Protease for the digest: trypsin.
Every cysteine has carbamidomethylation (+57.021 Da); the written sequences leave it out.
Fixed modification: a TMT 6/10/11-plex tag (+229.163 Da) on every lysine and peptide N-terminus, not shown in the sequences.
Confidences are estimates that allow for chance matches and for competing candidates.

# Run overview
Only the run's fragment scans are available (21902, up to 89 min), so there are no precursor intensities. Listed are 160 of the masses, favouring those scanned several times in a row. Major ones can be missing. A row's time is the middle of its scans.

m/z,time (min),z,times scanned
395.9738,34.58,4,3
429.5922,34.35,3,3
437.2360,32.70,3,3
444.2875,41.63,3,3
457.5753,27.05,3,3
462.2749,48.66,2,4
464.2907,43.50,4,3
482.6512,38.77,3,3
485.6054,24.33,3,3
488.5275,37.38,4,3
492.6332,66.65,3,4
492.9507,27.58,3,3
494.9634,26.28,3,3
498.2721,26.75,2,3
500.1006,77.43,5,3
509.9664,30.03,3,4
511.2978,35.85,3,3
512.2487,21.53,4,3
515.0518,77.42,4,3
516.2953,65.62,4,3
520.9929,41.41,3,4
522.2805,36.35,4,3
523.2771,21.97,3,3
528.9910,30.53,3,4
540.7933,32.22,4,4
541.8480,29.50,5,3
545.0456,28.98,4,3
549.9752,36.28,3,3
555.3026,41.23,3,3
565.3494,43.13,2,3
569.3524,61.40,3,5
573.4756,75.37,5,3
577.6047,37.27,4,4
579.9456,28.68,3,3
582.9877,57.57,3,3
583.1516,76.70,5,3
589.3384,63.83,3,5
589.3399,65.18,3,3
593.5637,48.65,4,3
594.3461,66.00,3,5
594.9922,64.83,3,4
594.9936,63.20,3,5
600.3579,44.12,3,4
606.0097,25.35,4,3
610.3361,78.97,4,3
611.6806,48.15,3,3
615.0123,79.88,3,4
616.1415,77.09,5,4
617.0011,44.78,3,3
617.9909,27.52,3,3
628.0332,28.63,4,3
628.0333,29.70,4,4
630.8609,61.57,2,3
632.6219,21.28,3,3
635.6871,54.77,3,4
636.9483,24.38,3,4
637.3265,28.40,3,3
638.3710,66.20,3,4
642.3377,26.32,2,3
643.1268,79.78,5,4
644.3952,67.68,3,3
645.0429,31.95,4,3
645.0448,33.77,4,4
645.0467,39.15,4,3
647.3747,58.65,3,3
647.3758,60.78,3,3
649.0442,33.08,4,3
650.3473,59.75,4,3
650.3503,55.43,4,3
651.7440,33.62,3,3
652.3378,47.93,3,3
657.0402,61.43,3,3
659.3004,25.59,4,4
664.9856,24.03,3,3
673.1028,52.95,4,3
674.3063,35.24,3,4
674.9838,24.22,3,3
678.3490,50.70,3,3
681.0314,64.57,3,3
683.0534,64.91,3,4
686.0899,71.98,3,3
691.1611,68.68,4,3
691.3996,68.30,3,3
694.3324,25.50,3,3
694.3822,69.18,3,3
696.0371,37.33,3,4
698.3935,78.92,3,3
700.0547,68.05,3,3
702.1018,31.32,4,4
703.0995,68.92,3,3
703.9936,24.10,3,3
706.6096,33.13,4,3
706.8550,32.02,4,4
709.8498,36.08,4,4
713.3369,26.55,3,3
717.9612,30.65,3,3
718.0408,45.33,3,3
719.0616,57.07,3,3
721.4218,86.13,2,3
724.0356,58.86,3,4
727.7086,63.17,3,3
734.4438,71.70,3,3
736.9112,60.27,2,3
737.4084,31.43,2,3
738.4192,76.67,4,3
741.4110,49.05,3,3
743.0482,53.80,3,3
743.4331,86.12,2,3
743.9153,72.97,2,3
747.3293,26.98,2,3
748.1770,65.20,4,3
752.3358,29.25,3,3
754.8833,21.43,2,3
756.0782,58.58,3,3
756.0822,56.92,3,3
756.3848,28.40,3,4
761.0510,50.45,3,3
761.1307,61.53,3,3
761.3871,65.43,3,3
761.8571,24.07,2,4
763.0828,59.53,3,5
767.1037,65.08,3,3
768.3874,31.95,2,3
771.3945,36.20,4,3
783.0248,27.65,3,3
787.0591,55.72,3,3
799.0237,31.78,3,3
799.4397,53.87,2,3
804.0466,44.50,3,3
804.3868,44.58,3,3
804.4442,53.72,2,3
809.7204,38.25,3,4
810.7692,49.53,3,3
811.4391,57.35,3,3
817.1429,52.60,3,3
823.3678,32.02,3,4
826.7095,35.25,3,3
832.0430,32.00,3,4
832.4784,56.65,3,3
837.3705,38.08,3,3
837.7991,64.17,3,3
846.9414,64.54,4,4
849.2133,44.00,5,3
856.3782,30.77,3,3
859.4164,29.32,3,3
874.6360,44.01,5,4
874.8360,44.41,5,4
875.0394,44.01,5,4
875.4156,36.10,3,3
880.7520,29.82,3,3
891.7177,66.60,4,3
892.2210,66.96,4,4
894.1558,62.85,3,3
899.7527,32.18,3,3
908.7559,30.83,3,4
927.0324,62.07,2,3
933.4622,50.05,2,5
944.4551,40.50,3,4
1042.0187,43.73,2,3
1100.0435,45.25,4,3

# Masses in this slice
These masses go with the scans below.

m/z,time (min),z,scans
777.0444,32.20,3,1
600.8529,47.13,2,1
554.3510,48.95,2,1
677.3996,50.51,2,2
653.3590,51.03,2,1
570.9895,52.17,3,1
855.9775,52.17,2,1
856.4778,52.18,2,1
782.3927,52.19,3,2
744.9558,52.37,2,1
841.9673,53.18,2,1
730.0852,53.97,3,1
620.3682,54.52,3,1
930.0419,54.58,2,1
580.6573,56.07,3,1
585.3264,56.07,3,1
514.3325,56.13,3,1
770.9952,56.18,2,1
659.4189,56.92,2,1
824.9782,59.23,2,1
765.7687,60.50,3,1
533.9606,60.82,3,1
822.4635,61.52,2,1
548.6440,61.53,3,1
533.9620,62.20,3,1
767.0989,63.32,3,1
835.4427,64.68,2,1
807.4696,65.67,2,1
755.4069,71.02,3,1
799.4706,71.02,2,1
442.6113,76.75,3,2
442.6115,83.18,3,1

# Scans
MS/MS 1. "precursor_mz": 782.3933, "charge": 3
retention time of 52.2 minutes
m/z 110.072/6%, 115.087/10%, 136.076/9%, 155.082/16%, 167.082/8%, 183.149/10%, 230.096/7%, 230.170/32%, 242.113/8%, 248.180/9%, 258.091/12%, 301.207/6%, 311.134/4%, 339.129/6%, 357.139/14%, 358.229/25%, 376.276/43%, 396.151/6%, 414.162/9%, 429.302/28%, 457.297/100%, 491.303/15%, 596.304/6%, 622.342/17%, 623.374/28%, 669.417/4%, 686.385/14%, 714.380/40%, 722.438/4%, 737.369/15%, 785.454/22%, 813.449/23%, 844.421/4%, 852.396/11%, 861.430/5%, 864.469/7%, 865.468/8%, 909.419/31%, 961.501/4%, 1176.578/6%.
First choice: AGVPCVPGSDGPLGDDMDK (0.90)
Matched peaks:
internal PG 155.082
internal PC-CO 230.096
tag ion 230.170
internal PGS 242.113
internal PC 258.091
b1 301.207
internal PGSD 357.139
b2 358.229
y1 376.276
internal PGSDG 414.162
a3 429.302
b3 457.297
y2 491.303
y3 622.342
a5 686.385
b5 714.380
y4 737.369
a6 785.454
b6 813.449
y5 852.396
y6 909.419
y9 1176.578

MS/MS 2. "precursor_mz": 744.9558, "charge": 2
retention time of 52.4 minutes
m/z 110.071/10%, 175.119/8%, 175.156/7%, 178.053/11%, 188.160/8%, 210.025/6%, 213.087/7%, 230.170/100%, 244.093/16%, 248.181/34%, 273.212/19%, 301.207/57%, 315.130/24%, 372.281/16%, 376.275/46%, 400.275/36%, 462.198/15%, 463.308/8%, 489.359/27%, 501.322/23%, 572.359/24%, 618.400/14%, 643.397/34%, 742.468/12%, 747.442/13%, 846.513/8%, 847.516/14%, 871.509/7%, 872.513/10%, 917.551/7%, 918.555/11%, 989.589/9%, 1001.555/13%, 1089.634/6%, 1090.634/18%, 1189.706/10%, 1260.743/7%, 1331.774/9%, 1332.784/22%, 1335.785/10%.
First choice: AVTAAVEELK (0.99)
Matched peaks:
tag ion 230.170
a1 273.212
b1 301.207
a2 372.281
y1 376.275
b2 400.275
y2 489.359
b3 501.322
b4 572.359
y3 618.400
b5 643.397
b6 742.468
y4 747.442
y5 846.513
b7 871.509
y6 917.551
y8 1089.634

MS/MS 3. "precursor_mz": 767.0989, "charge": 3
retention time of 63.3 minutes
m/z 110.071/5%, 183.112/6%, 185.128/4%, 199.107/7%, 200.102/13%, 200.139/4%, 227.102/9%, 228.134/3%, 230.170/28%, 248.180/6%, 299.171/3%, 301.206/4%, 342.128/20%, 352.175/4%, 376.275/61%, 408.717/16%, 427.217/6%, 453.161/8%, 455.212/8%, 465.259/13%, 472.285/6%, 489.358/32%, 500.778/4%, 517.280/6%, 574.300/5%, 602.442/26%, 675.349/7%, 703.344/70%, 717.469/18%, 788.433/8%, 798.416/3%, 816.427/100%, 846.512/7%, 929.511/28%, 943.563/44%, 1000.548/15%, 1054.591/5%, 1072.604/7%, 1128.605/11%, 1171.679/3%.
First choice: ASEGELLAQVEPEDLIK (0.99)
Matched peaks:
internal LA 185.128
internal EP-CO 199.107
internal AQ 200.102
internal QV-CO 200.139
internal EP 227.102
internal QV 228.134
tag ion 230.170
internal AQV 299.171
b1 301.206
internal PED 342.128
y1 376.275
internal VEPE 455.212
y6^2 472.285
y2 489.358
b3 517.280
b4 574.300
y3 602.442
a5 675.349
b5 703.344
y4 717.469
a6 788.433
b6-H2O 798.416
b6 816.427
y5 846.512
b7 929.511
y6 943.563
b8 1000.548
y7-H2O 1054.591
y7 1072.604
b9 1128.605
y8 1171.679

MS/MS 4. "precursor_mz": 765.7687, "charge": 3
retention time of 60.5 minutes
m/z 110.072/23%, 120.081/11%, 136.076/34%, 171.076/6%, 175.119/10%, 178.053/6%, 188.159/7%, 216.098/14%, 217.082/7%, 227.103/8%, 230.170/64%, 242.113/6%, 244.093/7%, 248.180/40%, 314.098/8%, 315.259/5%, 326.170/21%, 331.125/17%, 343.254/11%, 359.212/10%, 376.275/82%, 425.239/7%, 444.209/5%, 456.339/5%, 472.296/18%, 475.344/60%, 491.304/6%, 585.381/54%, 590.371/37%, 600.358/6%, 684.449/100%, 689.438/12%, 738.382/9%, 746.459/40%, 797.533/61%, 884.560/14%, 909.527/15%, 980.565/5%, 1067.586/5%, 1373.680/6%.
First choice: EILVISQDTSAYGVDVK (0.99)
Matched peaks:
imm. Y 136.076
internal SQ 216.098
internal DT 217.082
tag ion 230.170
internal QD 244.093
internal SQD 331.125
b1 359.212
y1 376.275
internal ISQD 444.209
b2 472.296
y2 475.344
b3 585.381
y3 590.371
b4 684.449
y4 689.438
y5 746.459
b5 797.533
b6 884.560
y6 909.527
y7 980.565
y8 1067.586

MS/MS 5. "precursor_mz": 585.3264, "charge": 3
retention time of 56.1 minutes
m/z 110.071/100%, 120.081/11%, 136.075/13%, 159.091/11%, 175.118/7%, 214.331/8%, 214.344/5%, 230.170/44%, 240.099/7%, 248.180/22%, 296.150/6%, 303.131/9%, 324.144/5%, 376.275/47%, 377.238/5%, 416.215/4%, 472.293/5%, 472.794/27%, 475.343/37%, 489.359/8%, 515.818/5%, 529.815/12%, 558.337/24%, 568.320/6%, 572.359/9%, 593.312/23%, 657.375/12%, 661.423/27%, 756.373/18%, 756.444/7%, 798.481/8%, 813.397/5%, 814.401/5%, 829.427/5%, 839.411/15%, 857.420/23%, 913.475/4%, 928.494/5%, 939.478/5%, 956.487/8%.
First choice: unassigned

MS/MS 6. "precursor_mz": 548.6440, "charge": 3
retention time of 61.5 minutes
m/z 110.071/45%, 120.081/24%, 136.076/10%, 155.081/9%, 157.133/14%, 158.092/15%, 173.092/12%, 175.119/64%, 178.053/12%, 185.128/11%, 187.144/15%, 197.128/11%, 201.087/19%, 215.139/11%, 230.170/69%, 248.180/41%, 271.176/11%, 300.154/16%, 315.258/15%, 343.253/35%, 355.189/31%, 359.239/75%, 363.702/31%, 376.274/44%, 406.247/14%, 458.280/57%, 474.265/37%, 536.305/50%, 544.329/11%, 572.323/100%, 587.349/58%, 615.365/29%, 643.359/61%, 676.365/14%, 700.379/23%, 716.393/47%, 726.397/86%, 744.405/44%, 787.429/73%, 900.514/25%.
First choice: IDNATLAELDALR (0.99)
Matched peaks:
internal AT-H2O 155.081
internal LA-CO 157.133
y1-NH3 158.092
internal AT 173.092
y1 175.119
internal LA 185.128
internal TL-CO 187.144
internal TL-H2O 197.128
internal AE 201.087
internal TL 215.139
tag ion 230.170
y2-NH3 271.176
internal LDA 300.154
a1 315.258
b1 343.253
y3 359.239
b2 458.280
y4 474.265
a3 544.329
b3 572.323
y5 587.349
a4 615.365
b4 643.359
y6 716.393
b5-H2O 726.397
b5 744.405
y7 787.429
y8 900.514

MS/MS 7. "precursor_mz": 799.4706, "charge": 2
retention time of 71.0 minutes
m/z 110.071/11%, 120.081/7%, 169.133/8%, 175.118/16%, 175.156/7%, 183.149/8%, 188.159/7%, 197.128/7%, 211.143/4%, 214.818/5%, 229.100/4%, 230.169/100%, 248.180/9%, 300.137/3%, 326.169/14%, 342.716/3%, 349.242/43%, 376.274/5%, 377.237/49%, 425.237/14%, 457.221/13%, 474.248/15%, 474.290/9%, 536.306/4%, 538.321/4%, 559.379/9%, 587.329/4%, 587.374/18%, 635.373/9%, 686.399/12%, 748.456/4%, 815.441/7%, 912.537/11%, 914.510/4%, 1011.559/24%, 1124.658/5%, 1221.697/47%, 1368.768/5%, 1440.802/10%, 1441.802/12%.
First choice: FPLPVEVIPMAR (0.99)
Matched peaks:
imm. F 120.081
internal PV-CO 169.133
y1 175.118
internal PL-CO 183.149
internal PV 197.128
internal PL 211.143
internal PM 229.100
tag ion 230.169
internal PMA 300.137
internal PVE 326.169
a1 349.242
b1 377.237
internal PVEV 425.237
y4-NH3 457.221
y4 474.248
b2 474.290
internal PLPVE 536.306
internal PVEVI 538.321
a3 559.379
y5 587.329
b3 587.374
internal PLPVEV 635.373
y6 686.399
y7 815.441
b6 912.537
y8 914.510
y9 1011.559
y11 1221.697

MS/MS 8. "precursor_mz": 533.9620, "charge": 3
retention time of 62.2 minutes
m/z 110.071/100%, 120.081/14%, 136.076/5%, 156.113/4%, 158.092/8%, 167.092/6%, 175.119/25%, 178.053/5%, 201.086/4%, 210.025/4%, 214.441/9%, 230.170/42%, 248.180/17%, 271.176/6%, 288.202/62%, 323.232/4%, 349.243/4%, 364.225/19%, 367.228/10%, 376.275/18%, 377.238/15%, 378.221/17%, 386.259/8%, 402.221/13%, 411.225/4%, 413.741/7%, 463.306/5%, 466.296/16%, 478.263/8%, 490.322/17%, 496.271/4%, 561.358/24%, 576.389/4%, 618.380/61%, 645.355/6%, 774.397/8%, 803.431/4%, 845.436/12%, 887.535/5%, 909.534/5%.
First choice: FLAGHAEELDLR (0.99)
Matched peaks:
imm. H 110.071
imm. F 120.081
y1-NH3 158.092
y1 175.119
internal AE 201.086
tag ion 230.170
y2-NH3 271.176
y2 288.202
a1 349.243
b1 377.238
b5^2 378.221
b6^2 413.741
b7^2 478.263
b2 490.322
b3 561.358
b4 618.380
y5 645.355
y6 774.397
y7 845.436

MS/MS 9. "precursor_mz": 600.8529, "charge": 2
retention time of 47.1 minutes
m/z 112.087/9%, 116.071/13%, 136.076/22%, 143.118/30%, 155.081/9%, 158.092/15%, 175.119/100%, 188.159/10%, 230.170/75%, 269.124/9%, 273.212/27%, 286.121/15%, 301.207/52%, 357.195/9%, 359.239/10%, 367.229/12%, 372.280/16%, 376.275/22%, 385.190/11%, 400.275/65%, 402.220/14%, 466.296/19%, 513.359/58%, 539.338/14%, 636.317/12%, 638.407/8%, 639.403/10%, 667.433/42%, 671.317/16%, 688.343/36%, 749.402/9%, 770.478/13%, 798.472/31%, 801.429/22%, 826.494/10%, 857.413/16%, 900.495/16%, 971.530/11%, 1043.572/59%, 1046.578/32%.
First choice: AVLPGMVER (0.99)
Matched peaks:
imm. R-NH3 112.087
internal PG 155.081
y1-NH3 158.092
y1 175.119
tag ion 230.170
a1 273.212
internal PGM 286.121
b1 301.207
a2 372.280
internal PGMV 385.190
b2 400.275
b3 513.359
b5 667.433
y6-NH3 671.317
y6 688.343
a6 770.478
b6 798.472
y7 801.429
y8 900.495

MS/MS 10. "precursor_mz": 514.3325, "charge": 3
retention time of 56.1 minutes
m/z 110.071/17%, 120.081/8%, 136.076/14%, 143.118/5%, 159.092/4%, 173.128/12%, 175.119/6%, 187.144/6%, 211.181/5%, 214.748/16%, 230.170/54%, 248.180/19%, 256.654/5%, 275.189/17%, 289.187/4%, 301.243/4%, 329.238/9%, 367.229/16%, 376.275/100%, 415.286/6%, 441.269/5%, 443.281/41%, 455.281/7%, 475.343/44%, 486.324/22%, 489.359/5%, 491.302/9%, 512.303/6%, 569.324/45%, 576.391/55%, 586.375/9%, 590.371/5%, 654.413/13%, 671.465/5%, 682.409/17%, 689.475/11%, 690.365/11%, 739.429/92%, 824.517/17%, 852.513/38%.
First choice: PQGGIGLLTVK (0.99)
Matched peaks:
tag ion 230.170
y1 376.275
b2 455.281
y2 475.343
b3 512.303
b4 569.324
y3 576.391
a5 654.413
y4-H2O 671.465
b5 682.409
y4 689.475
b6 739.429
a7 824.517
b7 852.513

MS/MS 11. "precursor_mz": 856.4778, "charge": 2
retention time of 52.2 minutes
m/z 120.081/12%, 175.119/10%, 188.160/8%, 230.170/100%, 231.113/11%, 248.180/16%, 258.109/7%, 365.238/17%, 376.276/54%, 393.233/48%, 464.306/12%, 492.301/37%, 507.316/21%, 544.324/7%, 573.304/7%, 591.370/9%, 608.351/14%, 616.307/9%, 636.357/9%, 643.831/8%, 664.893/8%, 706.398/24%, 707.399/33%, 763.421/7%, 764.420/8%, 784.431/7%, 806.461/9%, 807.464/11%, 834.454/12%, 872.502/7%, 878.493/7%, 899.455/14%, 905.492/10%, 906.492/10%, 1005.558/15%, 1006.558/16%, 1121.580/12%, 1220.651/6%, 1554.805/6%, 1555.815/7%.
First choice: YVVDGAAVAEMK isolated at M+1 (0.99)
Matched peaks:
tag ion 230.170
a1 365.238
y1 376.276
b1 393.233
a2 464.306
b2 492.301
y2 507.316
b3 591.370
y3 636.357
b4 706.398
y4 707.399
b5 763.421
b5 isotope 764.420
y5 806.461
y5 isotope 807.464
b6 834.454
b7 905.492
b7 isotope 906.492
y8 1005.558
y8 isotope 1006.558

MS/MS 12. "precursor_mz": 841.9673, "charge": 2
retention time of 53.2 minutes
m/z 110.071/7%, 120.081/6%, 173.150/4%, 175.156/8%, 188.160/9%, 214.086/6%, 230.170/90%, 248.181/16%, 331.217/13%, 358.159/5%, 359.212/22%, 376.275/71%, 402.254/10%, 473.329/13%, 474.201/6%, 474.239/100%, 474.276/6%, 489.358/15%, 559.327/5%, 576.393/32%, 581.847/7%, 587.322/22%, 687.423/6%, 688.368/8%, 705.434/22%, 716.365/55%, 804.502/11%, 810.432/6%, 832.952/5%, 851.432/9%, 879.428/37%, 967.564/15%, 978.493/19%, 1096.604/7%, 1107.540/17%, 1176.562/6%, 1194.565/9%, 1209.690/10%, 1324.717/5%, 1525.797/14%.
First choice: EDIEYVESIK (0.99)
Matched peaks:
tag ion 230.170
a1 331.217
internal DIE 358.159
b1 359.212
y1 376.275
b2 474.239
y2 489.358
a3 559.327
y3 576.393
b3 587.322
y4-H2O 687.423
a4 688.368
y4 705.434
b4 716.365
y5 804.502
precursor-H2O^2 832.952
a5 851.432
b5 879.428
y6 967.564
b6 978.493
y7 1096.604
b7 1107.540
b8-H2O 1176.562
b8 1194.565
y8 1209.690
y9 1324.717

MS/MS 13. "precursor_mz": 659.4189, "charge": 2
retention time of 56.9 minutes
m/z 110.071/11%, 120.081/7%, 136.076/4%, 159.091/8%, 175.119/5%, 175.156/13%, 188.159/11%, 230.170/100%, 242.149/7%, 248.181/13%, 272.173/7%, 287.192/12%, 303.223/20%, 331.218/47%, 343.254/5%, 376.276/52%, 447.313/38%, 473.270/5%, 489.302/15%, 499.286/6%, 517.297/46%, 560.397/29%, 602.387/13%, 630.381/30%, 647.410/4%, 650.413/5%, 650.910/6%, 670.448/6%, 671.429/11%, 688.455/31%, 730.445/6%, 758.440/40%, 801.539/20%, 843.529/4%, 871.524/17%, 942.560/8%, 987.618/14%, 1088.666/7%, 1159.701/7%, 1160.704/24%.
First choice: TWIQLAK (0.99)
Matched peaks:
imm. W 159.091
tag ion 230.170
internal IQ 242.149
a1 303.223
b1 331.218
y1 376.276
y2 447.313
a2 489.302
b2-H2O 499.286
b2 517.297
y3 560.397
a3 602.387
b3 630.381
precursor-H2O^2 650.413
precursor-NH3^2 650.910
y4-H2O 670.448
y4-NH3 671.429
y4 688.455
a4 730.445
b4 758.440
y5 801.539
a5 843.529
b5 871.524
b6 942.560
y6 987.618

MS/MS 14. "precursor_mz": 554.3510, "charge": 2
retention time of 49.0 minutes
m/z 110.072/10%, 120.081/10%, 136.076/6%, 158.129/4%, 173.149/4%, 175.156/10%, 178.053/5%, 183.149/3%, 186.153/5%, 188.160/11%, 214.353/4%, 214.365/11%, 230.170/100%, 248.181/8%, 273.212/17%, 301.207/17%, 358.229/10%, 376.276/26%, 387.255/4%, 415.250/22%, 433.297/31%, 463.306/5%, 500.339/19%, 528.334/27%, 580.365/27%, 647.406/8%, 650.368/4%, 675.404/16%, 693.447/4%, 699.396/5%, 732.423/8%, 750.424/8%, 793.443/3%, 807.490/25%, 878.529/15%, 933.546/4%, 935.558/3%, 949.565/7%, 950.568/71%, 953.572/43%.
First choice: AGGLFGK (0.99)
Matched peaks:
imm. F 120.081
tag ion 230.170
a1 273.212
b1 301.207
b2 358.229
y1 376.276
a3 387.255
b3 415.250
y2 433.297
a4 500.339
b4 528.334
y3 580.365
a5 647.406
b5 675.404
y4 693.447
b6 732.423
y6 807.490

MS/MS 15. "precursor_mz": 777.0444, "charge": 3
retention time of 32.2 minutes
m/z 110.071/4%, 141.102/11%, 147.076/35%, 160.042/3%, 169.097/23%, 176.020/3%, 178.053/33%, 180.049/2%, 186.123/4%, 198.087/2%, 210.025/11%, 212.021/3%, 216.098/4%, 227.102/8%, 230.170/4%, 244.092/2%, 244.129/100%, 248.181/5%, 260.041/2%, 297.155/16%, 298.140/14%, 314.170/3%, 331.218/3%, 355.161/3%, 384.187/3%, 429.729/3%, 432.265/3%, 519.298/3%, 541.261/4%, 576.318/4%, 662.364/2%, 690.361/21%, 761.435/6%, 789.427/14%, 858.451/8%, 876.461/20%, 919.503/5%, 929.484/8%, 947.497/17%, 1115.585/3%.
First choice: TTSGNVSAPAQSSQDGAPAEPQ (0.99)
Matched peaks:
internal AP-CO 141.102
y1 147.076
internal AP 169.097
internal QS-H2O 198.087
internal QS 216.098
y2-NH3 227.102
tag ion 230.170
internal QD 244.092
y2 244.129
internal PAQ 297.155
internal PAE 298.140
b1 331.218
y3-H2O 355.161
internal PAQS 384.187
b2 432.265
b3 519.298
y5 541.261
b4 576.318
a5 662.364
b5 690.361
a6 761.435
b6 789.427
b7-H2O 858.451
b7 876.461
a8 919.503
b8-H2O 929.484
b8 947.497
b10 1115.585

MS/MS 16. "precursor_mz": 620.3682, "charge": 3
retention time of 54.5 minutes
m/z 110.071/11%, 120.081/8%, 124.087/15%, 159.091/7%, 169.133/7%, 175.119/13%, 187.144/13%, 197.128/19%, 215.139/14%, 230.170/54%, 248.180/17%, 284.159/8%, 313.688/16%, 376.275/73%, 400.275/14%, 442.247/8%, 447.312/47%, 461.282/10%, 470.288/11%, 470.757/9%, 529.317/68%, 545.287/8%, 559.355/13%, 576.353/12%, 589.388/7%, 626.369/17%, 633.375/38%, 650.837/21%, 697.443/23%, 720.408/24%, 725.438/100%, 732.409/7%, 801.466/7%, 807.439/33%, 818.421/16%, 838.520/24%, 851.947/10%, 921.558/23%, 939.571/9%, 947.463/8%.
First choice: GIEPVITLSSGEAK (0.99)
Matched peaks:
internal PV-CO 169.133
internal IT-CO 187.144
internal PV 197.128
internal IT 215.139
tag ion 230.170
y1 376.275
b2 400.275
y2 447.312
b3 529.317
y3 576.353
b4 626.369
y4 633.375
a5 697.443
y5 720.408
b5 725.438
y6 807.439
b6 838.520
b7-H2O 921.558
b7 939.571

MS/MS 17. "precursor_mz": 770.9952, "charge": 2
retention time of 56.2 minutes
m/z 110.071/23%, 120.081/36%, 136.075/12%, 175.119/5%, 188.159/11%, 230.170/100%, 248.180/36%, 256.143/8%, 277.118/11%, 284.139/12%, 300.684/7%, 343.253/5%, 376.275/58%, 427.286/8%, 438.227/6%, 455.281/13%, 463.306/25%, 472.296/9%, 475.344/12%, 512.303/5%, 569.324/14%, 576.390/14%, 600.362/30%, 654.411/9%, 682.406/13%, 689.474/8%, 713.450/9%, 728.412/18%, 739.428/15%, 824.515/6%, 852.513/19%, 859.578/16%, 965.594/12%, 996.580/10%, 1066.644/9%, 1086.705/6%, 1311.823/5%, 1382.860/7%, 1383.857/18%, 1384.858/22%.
The same neutral mass as scan 10, in a different charge state and at about the same time. Shared peaks include that scan's b4, b5, b6, b7, y1, y2, y3 and y4.
First choice: PQGGIGLLTVK (0.99)
Matched peaks:
tag ion 230.170
y1 376.275
a2 427.286
b2 455.281
y2 475.344
b3 512.303
b4 569.324
y3 576.390
a5 654.411
b5 682.406
y4 689.474
b6 739.428
a7 824.515
b7 852.513
y6 859.578
b8 965.594
b9 1066.644
y9 1086.705

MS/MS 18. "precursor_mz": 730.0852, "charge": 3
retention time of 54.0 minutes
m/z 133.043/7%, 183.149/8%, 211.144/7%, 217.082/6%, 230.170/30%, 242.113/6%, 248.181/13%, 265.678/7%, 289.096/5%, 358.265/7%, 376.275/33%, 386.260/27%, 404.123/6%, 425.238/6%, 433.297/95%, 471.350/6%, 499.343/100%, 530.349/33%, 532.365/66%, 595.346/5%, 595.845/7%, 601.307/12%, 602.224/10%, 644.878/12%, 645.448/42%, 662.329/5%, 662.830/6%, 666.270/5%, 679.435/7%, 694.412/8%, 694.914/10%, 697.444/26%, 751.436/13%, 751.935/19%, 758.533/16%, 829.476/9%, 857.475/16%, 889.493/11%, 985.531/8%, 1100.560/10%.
First choice: GVLPTCQDTGTAIIVGK (0.99)
Matched peaks:
imm. C(cam) 133.043
internal LP-CO 183.149
internal LP 211.144
internal DT 217.082
tag ion 230.170
internal CQ 289.096
a2 358.265
y1 376.275
b2 386.260
internal CQD 404.123
y2 433.297
a3 471.350
b3 499.343
y3 532.365
internal PTCQD 602.224
y4 645.448
b5-H2O 679.435
b5 697.444
y5 758.533
a6 829.476
b6 857.475
b7 985.531
b8 1100.560

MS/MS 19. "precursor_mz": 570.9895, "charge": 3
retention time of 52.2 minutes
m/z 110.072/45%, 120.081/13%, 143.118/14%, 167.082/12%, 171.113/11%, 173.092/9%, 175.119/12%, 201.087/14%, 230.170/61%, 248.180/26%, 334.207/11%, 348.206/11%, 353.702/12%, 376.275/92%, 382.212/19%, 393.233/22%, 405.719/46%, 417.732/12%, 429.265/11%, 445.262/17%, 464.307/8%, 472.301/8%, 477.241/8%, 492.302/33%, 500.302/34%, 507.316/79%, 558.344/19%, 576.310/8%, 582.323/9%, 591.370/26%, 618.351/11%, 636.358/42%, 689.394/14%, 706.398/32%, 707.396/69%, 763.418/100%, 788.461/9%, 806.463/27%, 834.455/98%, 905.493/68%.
First choice: YVVDGAAVAEMK (0.99)
Matched peaks:
internal AV-CO 143.118
internal AV 171.113
internal AE-CO 173.092
internal AE 201.087
tag ion 230.170
y1 376.275
b1 393.233
a2 464.307
b2 492.302
y2 507.316
b3 591.370
y3-H2O 618.351
y3 636.358
b4 706.398
y4 707.396
b5 763.418
y5-H2O 788.461
y5 806.463
b6 834.455
b7 905.493

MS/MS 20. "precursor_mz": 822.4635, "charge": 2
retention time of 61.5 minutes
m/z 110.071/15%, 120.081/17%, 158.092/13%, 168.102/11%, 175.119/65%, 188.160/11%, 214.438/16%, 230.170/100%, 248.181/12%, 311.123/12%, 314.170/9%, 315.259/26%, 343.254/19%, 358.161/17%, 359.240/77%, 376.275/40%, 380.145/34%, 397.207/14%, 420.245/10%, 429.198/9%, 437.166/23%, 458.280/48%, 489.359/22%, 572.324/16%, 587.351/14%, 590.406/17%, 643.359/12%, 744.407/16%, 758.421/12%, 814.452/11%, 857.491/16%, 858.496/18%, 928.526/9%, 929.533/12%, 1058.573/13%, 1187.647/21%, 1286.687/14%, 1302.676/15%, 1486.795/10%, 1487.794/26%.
Same neutral mass as scan 6, in a different charge state and at about the same time. The peaks in common include that scan's b1, b2, b3, b4, b5, y1, y3 and y5.
First choice: IDNATLAELDALR (0.99)
Matched peaks:
y1-NH3 158.092
y1 175.119
tag ion 230.170
internal LAE 314.170
a1 315.259
b1 343.254
internal ELD 358.161
y3 359.240
internal AELD 429.198
b2 458.280
b3 572.324
y5 587.351
b4 643.359
b5 744.407
b6 857.491
b7 928.526

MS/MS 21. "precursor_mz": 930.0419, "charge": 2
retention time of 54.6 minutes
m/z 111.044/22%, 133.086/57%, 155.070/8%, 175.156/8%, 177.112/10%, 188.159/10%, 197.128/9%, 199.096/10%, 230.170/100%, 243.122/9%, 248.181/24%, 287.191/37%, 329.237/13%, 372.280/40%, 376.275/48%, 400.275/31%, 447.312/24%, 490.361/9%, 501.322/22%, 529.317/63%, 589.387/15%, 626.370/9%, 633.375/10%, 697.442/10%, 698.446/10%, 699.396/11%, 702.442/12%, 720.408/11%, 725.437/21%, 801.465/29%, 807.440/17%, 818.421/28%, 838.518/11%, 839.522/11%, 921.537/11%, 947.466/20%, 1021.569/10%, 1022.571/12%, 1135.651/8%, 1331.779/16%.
The same neutral mass as scan 16, in a different charge state and at about the same time. Recurring here: that scan's b4, b5, b6, y1, y2, y4, y5 and y6.
First choice: GIEPVITLSSGEAK (0.90)
Matched peaks:
internal PV 197.128
tag ion 230.170
b1 287.191
a2 372.280
y1 376.275
b2 400.275
y2 447.312
a3 501.322
b3 529.317
b4 626.370
y4 633.375
a5 697.442
y5 720.408
b5 725.437
y6 807.440
b6 838.518
b6 isotope 839.522
precursor-NH3^2 921.537
y8 1021.569
y8 isotope 1022.571

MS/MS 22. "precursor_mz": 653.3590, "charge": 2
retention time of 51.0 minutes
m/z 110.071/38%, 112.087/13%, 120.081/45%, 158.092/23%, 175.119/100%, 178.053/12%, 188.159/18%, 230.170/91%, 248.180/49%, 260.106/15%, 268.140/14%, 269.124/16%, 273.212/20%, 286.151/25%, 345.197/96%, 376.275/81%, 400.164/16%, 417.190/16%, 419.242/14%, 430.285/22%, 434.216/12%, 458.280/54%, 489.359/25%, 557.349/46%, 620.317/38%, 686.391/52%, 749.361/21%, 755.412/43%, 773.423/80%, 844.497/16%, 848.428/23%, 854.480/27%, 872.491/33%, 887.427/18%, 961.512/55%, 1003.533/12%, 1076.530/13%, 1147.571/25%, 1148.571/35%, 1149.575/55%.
First choice: DLVESVMQR (0.90)
Matched peaks:
imm. R-NH3 112.087
y1-NH3 158.092
y1 175.119
tag ion 230.170
internal MQ 260.106
y2-NH3 286.151
b1 345.197
y3-NH3 417.190
a2 430.285
y3 434.216
b2 458.280
b3 557.349
y5 620.317
b4 686.391
y6 749.361
b5-H2O 755.412
b5 773.423
a6 844.497
y7 848.428
b6-H2O 854.480
b6 872.491
y8 961.512
b7 1003.533

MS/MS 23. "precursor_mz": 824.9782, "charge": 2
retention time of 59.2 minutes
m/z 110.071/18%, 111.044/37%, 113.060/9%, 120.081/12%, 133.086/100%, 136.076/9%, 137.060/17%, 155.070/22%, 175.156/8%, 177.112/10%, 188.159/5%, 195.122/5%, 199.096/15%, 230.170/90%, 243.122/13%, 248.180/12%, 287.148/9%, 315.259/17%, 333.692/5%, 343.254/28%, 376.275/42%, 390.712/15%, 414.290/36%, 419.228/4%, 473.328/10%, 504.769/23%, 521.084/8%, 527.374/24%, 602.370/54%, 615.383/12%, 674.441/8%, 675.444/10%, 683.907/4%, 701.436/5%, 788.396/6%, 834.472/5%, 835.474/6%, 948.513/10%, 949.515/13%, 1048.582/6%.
First choice: IALFCNVPEK (0.99)
Matched peaks:
imm. F 120.081
tag ion 230.170
a1 315.259
b1 343.254
y1 376.275
b2 414.290
b3 527.374
y3 602.370
b4 674.441
y4 701.436
b5 834.472
b6 948.513

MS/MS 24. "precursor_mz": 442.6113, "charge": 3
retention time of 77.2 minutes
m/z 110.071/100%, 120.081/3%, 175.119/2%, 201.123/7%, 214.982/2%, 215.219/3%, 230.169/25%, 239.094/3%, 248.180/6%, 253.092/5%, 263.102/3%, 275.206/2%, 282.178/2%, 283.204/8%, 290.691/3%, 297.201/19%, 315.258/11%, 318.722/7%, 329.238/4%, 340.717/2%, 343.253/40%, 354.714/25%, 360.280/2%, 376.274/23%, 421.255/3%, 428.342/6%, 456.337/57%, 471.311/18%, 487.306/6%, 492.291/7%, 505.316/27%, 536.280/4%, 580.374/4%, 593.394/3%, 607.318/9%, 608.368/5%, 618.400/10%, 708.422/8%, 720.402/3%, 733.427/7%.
First choice: LLHDIEK (0.99)
Matched peaks:
imm. H 110.071
tag ion 230.169
internal HD 253.092
b3^2 297.201
a1 315.258
b1 343.253
b4^2 354.714
y1 376.274
a2 428.342
b2 456.337
y2-H2O 487.306
y6^2 492.291
y2 505.316
b3 593.394
y3 618.400
b4 708.422
y4 733.427

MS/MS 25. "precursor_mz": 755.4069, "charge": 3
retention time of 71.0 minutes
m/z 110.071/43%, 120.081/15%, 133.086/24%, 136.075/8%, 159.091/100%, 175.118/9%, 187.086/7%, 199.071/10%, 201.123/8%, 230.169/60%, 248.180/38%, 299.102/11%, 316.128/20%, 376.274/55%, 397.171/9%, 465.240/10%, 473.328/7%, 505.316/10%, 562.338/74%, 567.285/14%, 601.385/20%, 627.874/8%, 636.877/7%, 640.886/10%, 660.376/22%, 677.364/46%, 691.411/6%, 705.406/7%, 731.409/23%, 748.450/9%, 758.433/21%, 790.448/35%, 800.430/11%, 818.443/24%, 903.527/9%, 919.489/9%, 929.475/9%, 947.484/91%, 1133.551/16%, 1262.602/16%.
First choice: LTTDASEWEVLLDGEK (0.99)
Matched peaks:
imm. W 159.091
tag ion 230.169
internal EW 316.128
y1 376.274
y2 505.316
y3 562.338
b4 660.376
y4 677.364
b5 731.409
y5 790.448
b6-H2O 800.430
b6 818.443
y6 903.527
a7 919.489
b7-H2O 929.475
b7 947.484
b9 1262.602

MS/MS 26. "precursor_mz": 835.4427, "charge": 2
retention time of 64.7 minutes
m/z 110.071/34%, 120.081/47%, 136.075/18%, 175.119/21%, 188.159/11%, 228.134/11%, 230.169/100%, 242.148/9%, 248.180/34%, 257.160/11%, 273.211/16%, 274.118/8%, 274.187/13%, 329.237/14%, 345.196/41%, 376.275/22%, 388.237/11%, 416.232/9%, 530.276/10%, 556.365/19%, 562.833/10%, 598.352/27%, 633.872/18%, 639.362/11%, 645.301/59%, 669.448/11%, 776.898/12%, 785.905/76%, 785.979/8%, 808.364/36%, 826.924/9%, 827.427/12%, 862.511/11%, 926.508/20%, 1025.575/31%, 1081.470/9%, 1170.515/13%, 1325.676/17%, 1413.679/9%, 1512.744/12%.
First choice: DANDYFGSALLRV (0.99)
Matched peaks:
imm. F 120.081
imm. Y 136.075
tag ion 230.169
y2-NH3 257.160
y2 274.187
b1 345.196
a2 388.237
b2 416.232
b3 530.276
b4 645.301
b12^2 776.898
b5 808.364
precursor-NH3^2 826.924
precursor-NH3^2 isotope 827.427
y8 862.511
y9 1025.575
b8-H2O 1081.470
b9 1170.515
y12 1325.676

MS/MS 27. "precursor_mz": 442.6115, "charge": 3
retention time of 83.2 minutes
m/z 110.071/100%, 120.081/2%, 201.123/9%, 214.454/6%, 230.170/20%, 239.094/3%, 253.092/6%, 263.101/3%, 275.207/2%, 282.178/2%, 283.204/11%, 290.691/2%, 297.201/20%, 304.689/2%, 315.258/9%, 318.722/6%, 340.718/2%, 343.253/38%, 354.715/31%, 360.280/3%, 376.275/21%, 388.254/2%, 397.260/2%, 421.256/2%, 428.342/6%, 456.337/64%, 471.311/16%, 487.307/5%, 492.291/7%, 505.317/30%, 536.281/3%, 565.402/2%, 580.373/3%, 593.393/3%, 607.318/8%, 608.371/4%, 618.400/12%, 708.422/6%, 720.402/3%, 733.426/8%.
The same precursor as scan 24, but 6 min later. Recurring here: that scan's b3^2, b4, b4^2, y1, y2, y3, y4 and y6^2.
First choice: LLHDIEK (0.99)
Matched peaks:
imm. H 110.071
tag ion 230.170
internal HD 253.092
b3^2 297.201
a1 315.258
b1 343.253
b4^2 354.715
y1 376.275
a2 428.342
b2 456.337
y2-H2O 487.307
y6^2 492.291
y2 505.317
a3 565.402
b3 593.393
y3 618.400
b4 708.422
y4 733.426

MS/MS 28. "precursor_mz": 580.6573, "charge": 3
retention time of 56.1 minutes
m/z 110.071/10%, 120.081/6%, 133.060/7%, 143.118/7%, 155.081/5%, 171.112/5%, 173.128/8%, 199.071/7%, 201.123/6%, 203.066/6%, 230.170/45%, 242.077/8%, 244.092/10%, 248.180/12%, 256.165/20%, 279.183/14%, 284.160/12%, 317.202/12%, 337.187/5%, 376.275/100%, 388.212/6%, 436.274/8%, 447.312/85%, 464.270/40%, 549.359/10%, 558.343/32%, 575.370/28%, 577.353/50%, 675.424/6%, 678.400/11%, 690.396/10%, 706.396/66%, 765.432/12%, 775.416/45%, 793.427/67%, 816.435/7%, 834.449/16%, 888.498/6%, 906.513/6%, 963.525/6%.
First choice: SFLESLGSDQAK (0.99)
Matched peaks:
imm. F 120.081
internal LG-CO 143.118
internal LG 171.112
internal SL-CO 173.128
internal SL 201.123
internal SD 203.066
tag ion 230.170
internal DQ 244.092
b1 317.202
y4-NH3^2 337.187
y1 376.275
a2 436.274
y2 447.312
b2 464.270
a3 549.359
y3-NH3 558.343
y3 575.370
b3 577.353
a4 678.400
y4 690.396
b4 706.396
a5 765.432
b5-H2O 775.416
b5 793.427
y6-H2O 816.435
y6 834.449
b6-H2O 888.498
b6 906.513
b7 963.525

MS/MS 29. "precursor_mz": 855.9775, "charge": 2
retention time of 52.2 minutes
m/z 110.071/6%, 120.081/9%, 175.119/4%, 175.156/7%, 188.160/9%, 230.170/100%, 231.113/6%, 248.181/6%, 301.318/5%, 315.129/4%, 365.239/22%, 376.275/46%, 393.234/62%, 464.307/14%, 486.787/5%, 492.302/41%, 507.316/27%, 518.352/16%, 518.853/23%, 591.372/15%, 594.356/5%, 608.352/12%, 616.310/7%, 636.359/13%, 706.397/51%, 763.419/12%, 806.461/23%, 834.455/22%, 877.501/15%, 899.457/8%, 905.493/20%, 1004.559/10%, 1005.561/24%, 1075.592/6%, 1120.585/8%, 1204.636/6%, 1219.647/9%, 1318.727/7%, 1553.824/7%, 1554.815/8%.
The same neutral mass as scan 19, in a different charge state and at about the same time. Shared peaks include scan 19's b4, b5, b6, b7, y1, y2, y3 and y5.
First choice: YVVDGAAVAEMK (0.99)
Matched peaks:
tag ion 230.170
internal DGAA 315.129
a1 365.239
y1 376.275
b1 393.234
a2 464.307
b2 492.302
y2 507.316
b3 591.372
y3 636.359
b4 706.397
b5 763.419
y5 806.461
b6 834.455
y6 877.501
b7 905.493
b8 1004.559
y8 1005.561
b9 1075.592
y9 1120.585
b10 1204.636
y10 1219.647
y11 1318.727

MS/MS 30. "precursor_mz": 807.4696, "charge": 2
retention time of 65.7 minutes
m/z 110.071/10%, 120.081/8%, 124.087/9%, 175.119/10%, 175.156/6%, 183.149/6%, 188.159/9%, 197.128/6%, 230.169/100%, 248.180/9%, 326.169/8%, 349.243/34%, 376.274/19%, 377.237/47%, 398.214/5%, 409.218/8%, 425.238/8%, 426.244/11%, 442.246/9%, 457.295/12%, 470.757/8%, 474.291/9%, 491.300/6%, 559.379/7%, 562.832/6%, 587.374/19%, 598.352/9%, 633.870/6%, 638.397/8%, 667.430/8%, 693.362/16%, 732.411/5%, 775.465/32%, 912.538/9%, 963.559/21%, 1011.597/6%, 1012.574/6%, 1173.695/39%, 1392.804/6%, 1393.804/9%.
Compared with scan 7, this peptide measures about 16.00 Da heavier. Recurring here: that scan's b1, b2, b3, b6 and y1.
First choice: FPLPVEVIPM(ox)AR (0.99)
Matched peaks:
imm. F 120.081
y1 175.119
tag ion 230.169
internal PVE 326.169
a1 349.243
b1 377.237
internal PVEV 425.238
y4-CH4SO 426.244
b2 474.291
a3 559.379
b3 587.374
y6-CH4SO 638.397
precursor-CH4SO^2 775.465
b6 912.538
y9-CH4SO 963.559
b7 1011.597
y11-CH4SO 1173.695

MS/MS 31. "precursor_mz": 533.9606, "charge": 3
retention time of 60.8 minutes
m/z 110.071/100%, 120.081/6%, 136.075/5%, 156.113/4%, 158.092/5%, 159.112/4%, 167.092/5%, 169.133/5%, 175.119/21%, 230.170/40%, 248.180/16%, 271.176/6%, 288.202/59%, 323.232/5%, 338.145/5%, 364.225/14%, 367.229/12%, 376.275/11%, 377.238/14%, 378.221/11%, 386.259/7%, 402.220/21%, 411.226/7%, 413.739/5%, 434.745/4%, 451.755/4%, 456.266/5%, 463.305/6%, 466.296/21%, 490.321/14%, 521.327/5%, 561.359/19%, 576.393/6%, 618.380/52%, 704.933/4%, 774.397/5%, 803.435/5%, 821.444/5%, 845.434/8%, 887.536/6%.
The same precursor as scan 8. Shared peaks include scan 8's b3, b4, b5^2, b6^2, y1, y2, y6 and y7.
First choice: FLAGHAEELDLR (0.99)
Matched peaks:
imm. H 110.071
imm. F 120.081
y1-NH3 158.092
y1 175.119
tag ion 230.170
y2-NH3 271.176
y2 288.202
internal HAE 338.145
b1 377.238
b5^2 378.221
b6^2 413.739
b2 490.321
b3 561.359
b4 618.380
y6 774.397
y7 845.434

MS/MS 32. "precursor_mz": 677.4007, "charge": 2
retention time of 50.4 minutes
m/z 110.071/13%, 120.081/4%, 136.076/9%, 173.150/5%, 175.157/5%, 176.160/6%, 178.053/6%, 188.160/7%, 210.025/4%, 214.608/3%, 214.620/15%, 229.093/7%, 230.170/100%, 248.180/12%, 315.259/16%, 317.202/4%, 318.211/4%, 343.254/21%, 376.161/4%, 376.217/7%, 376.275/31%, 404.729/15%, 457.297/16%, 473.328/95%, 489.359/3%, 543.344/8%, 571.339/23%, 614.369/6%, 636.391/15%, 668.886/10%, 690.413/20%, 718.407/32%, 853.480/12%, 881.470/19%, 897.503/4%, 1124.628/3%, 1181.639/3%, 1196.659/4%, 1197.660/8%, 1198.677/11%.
First choice: LNNFYPK (0.99)
Matched peaks:
imm. F 120.081
imm. Y 136.076
internal NN 229.093
tag ion 230.170
a1 315.259
b1 343.254
internal NNF 376.161
y1 376.275
b2 457.297
y2 473.328
a3 543.344
b3 571.339
y3 636.391
precursor-NH3^2 668.886
a4 690.413
b4 718.407
a5 853.480
b5 881.470
y5 897.503

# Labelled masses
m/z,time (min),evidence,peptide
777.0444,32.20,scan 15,TTSGNVSAPAQSSQDGAPAEPQ
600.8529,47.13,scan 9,AVLPGMVER
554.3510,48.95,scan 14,AGGLFGK
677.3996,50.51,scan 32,LNNFYPK
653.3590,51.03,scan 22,DLVESVMQR
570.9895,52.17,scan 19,YVVDGAAVAEMK
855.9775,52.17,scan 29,YVVDGAAVAEMK
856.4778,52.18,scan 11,YVVDGAAVAEMK isolated at M+1
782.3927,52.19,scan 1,AGVPCVPGSDGPLGDDMDK
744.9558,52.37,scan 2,AVTAAVEELK
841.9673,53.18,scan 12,EDIEYVESIK
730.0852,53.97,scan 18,GVLPTCQDTGTAIIVGK
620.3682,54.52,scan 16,GIEPVITLSSGEAK
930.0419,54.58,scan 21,GIEPVITLSSGEAK
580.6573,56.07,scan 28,SFLESLGSDQAK
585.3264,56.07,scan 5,unknown
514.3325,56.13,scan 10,PQGGIGLLTVK
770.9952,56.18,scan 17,PQGGIGLLTVK
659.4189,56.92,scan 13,TWIQLAK
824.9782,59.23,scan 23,IALFCNVPEK
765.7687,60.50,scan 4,EILVISQDTSAYGVDVK
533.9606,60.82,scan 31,FLAGHAEELDLR
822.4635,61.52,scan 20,IDNATLAELDALR
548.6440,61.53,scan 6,IDNATLAELDALR
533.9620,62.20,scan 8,FLAGHAEELDLR
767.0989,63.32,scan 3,ASEGELLAQVEPEDLIK
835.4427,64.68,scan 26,DANDYFGSALLRV
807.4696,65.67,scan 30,FPLPVEVIPM(ox)AR
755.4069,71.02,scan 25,LTTDASEWEVLLDGEK
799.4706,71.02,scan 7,FPLPVEVIPMAR
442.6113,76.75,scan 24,LLHDIEK
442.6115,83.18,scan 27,LLHDIEK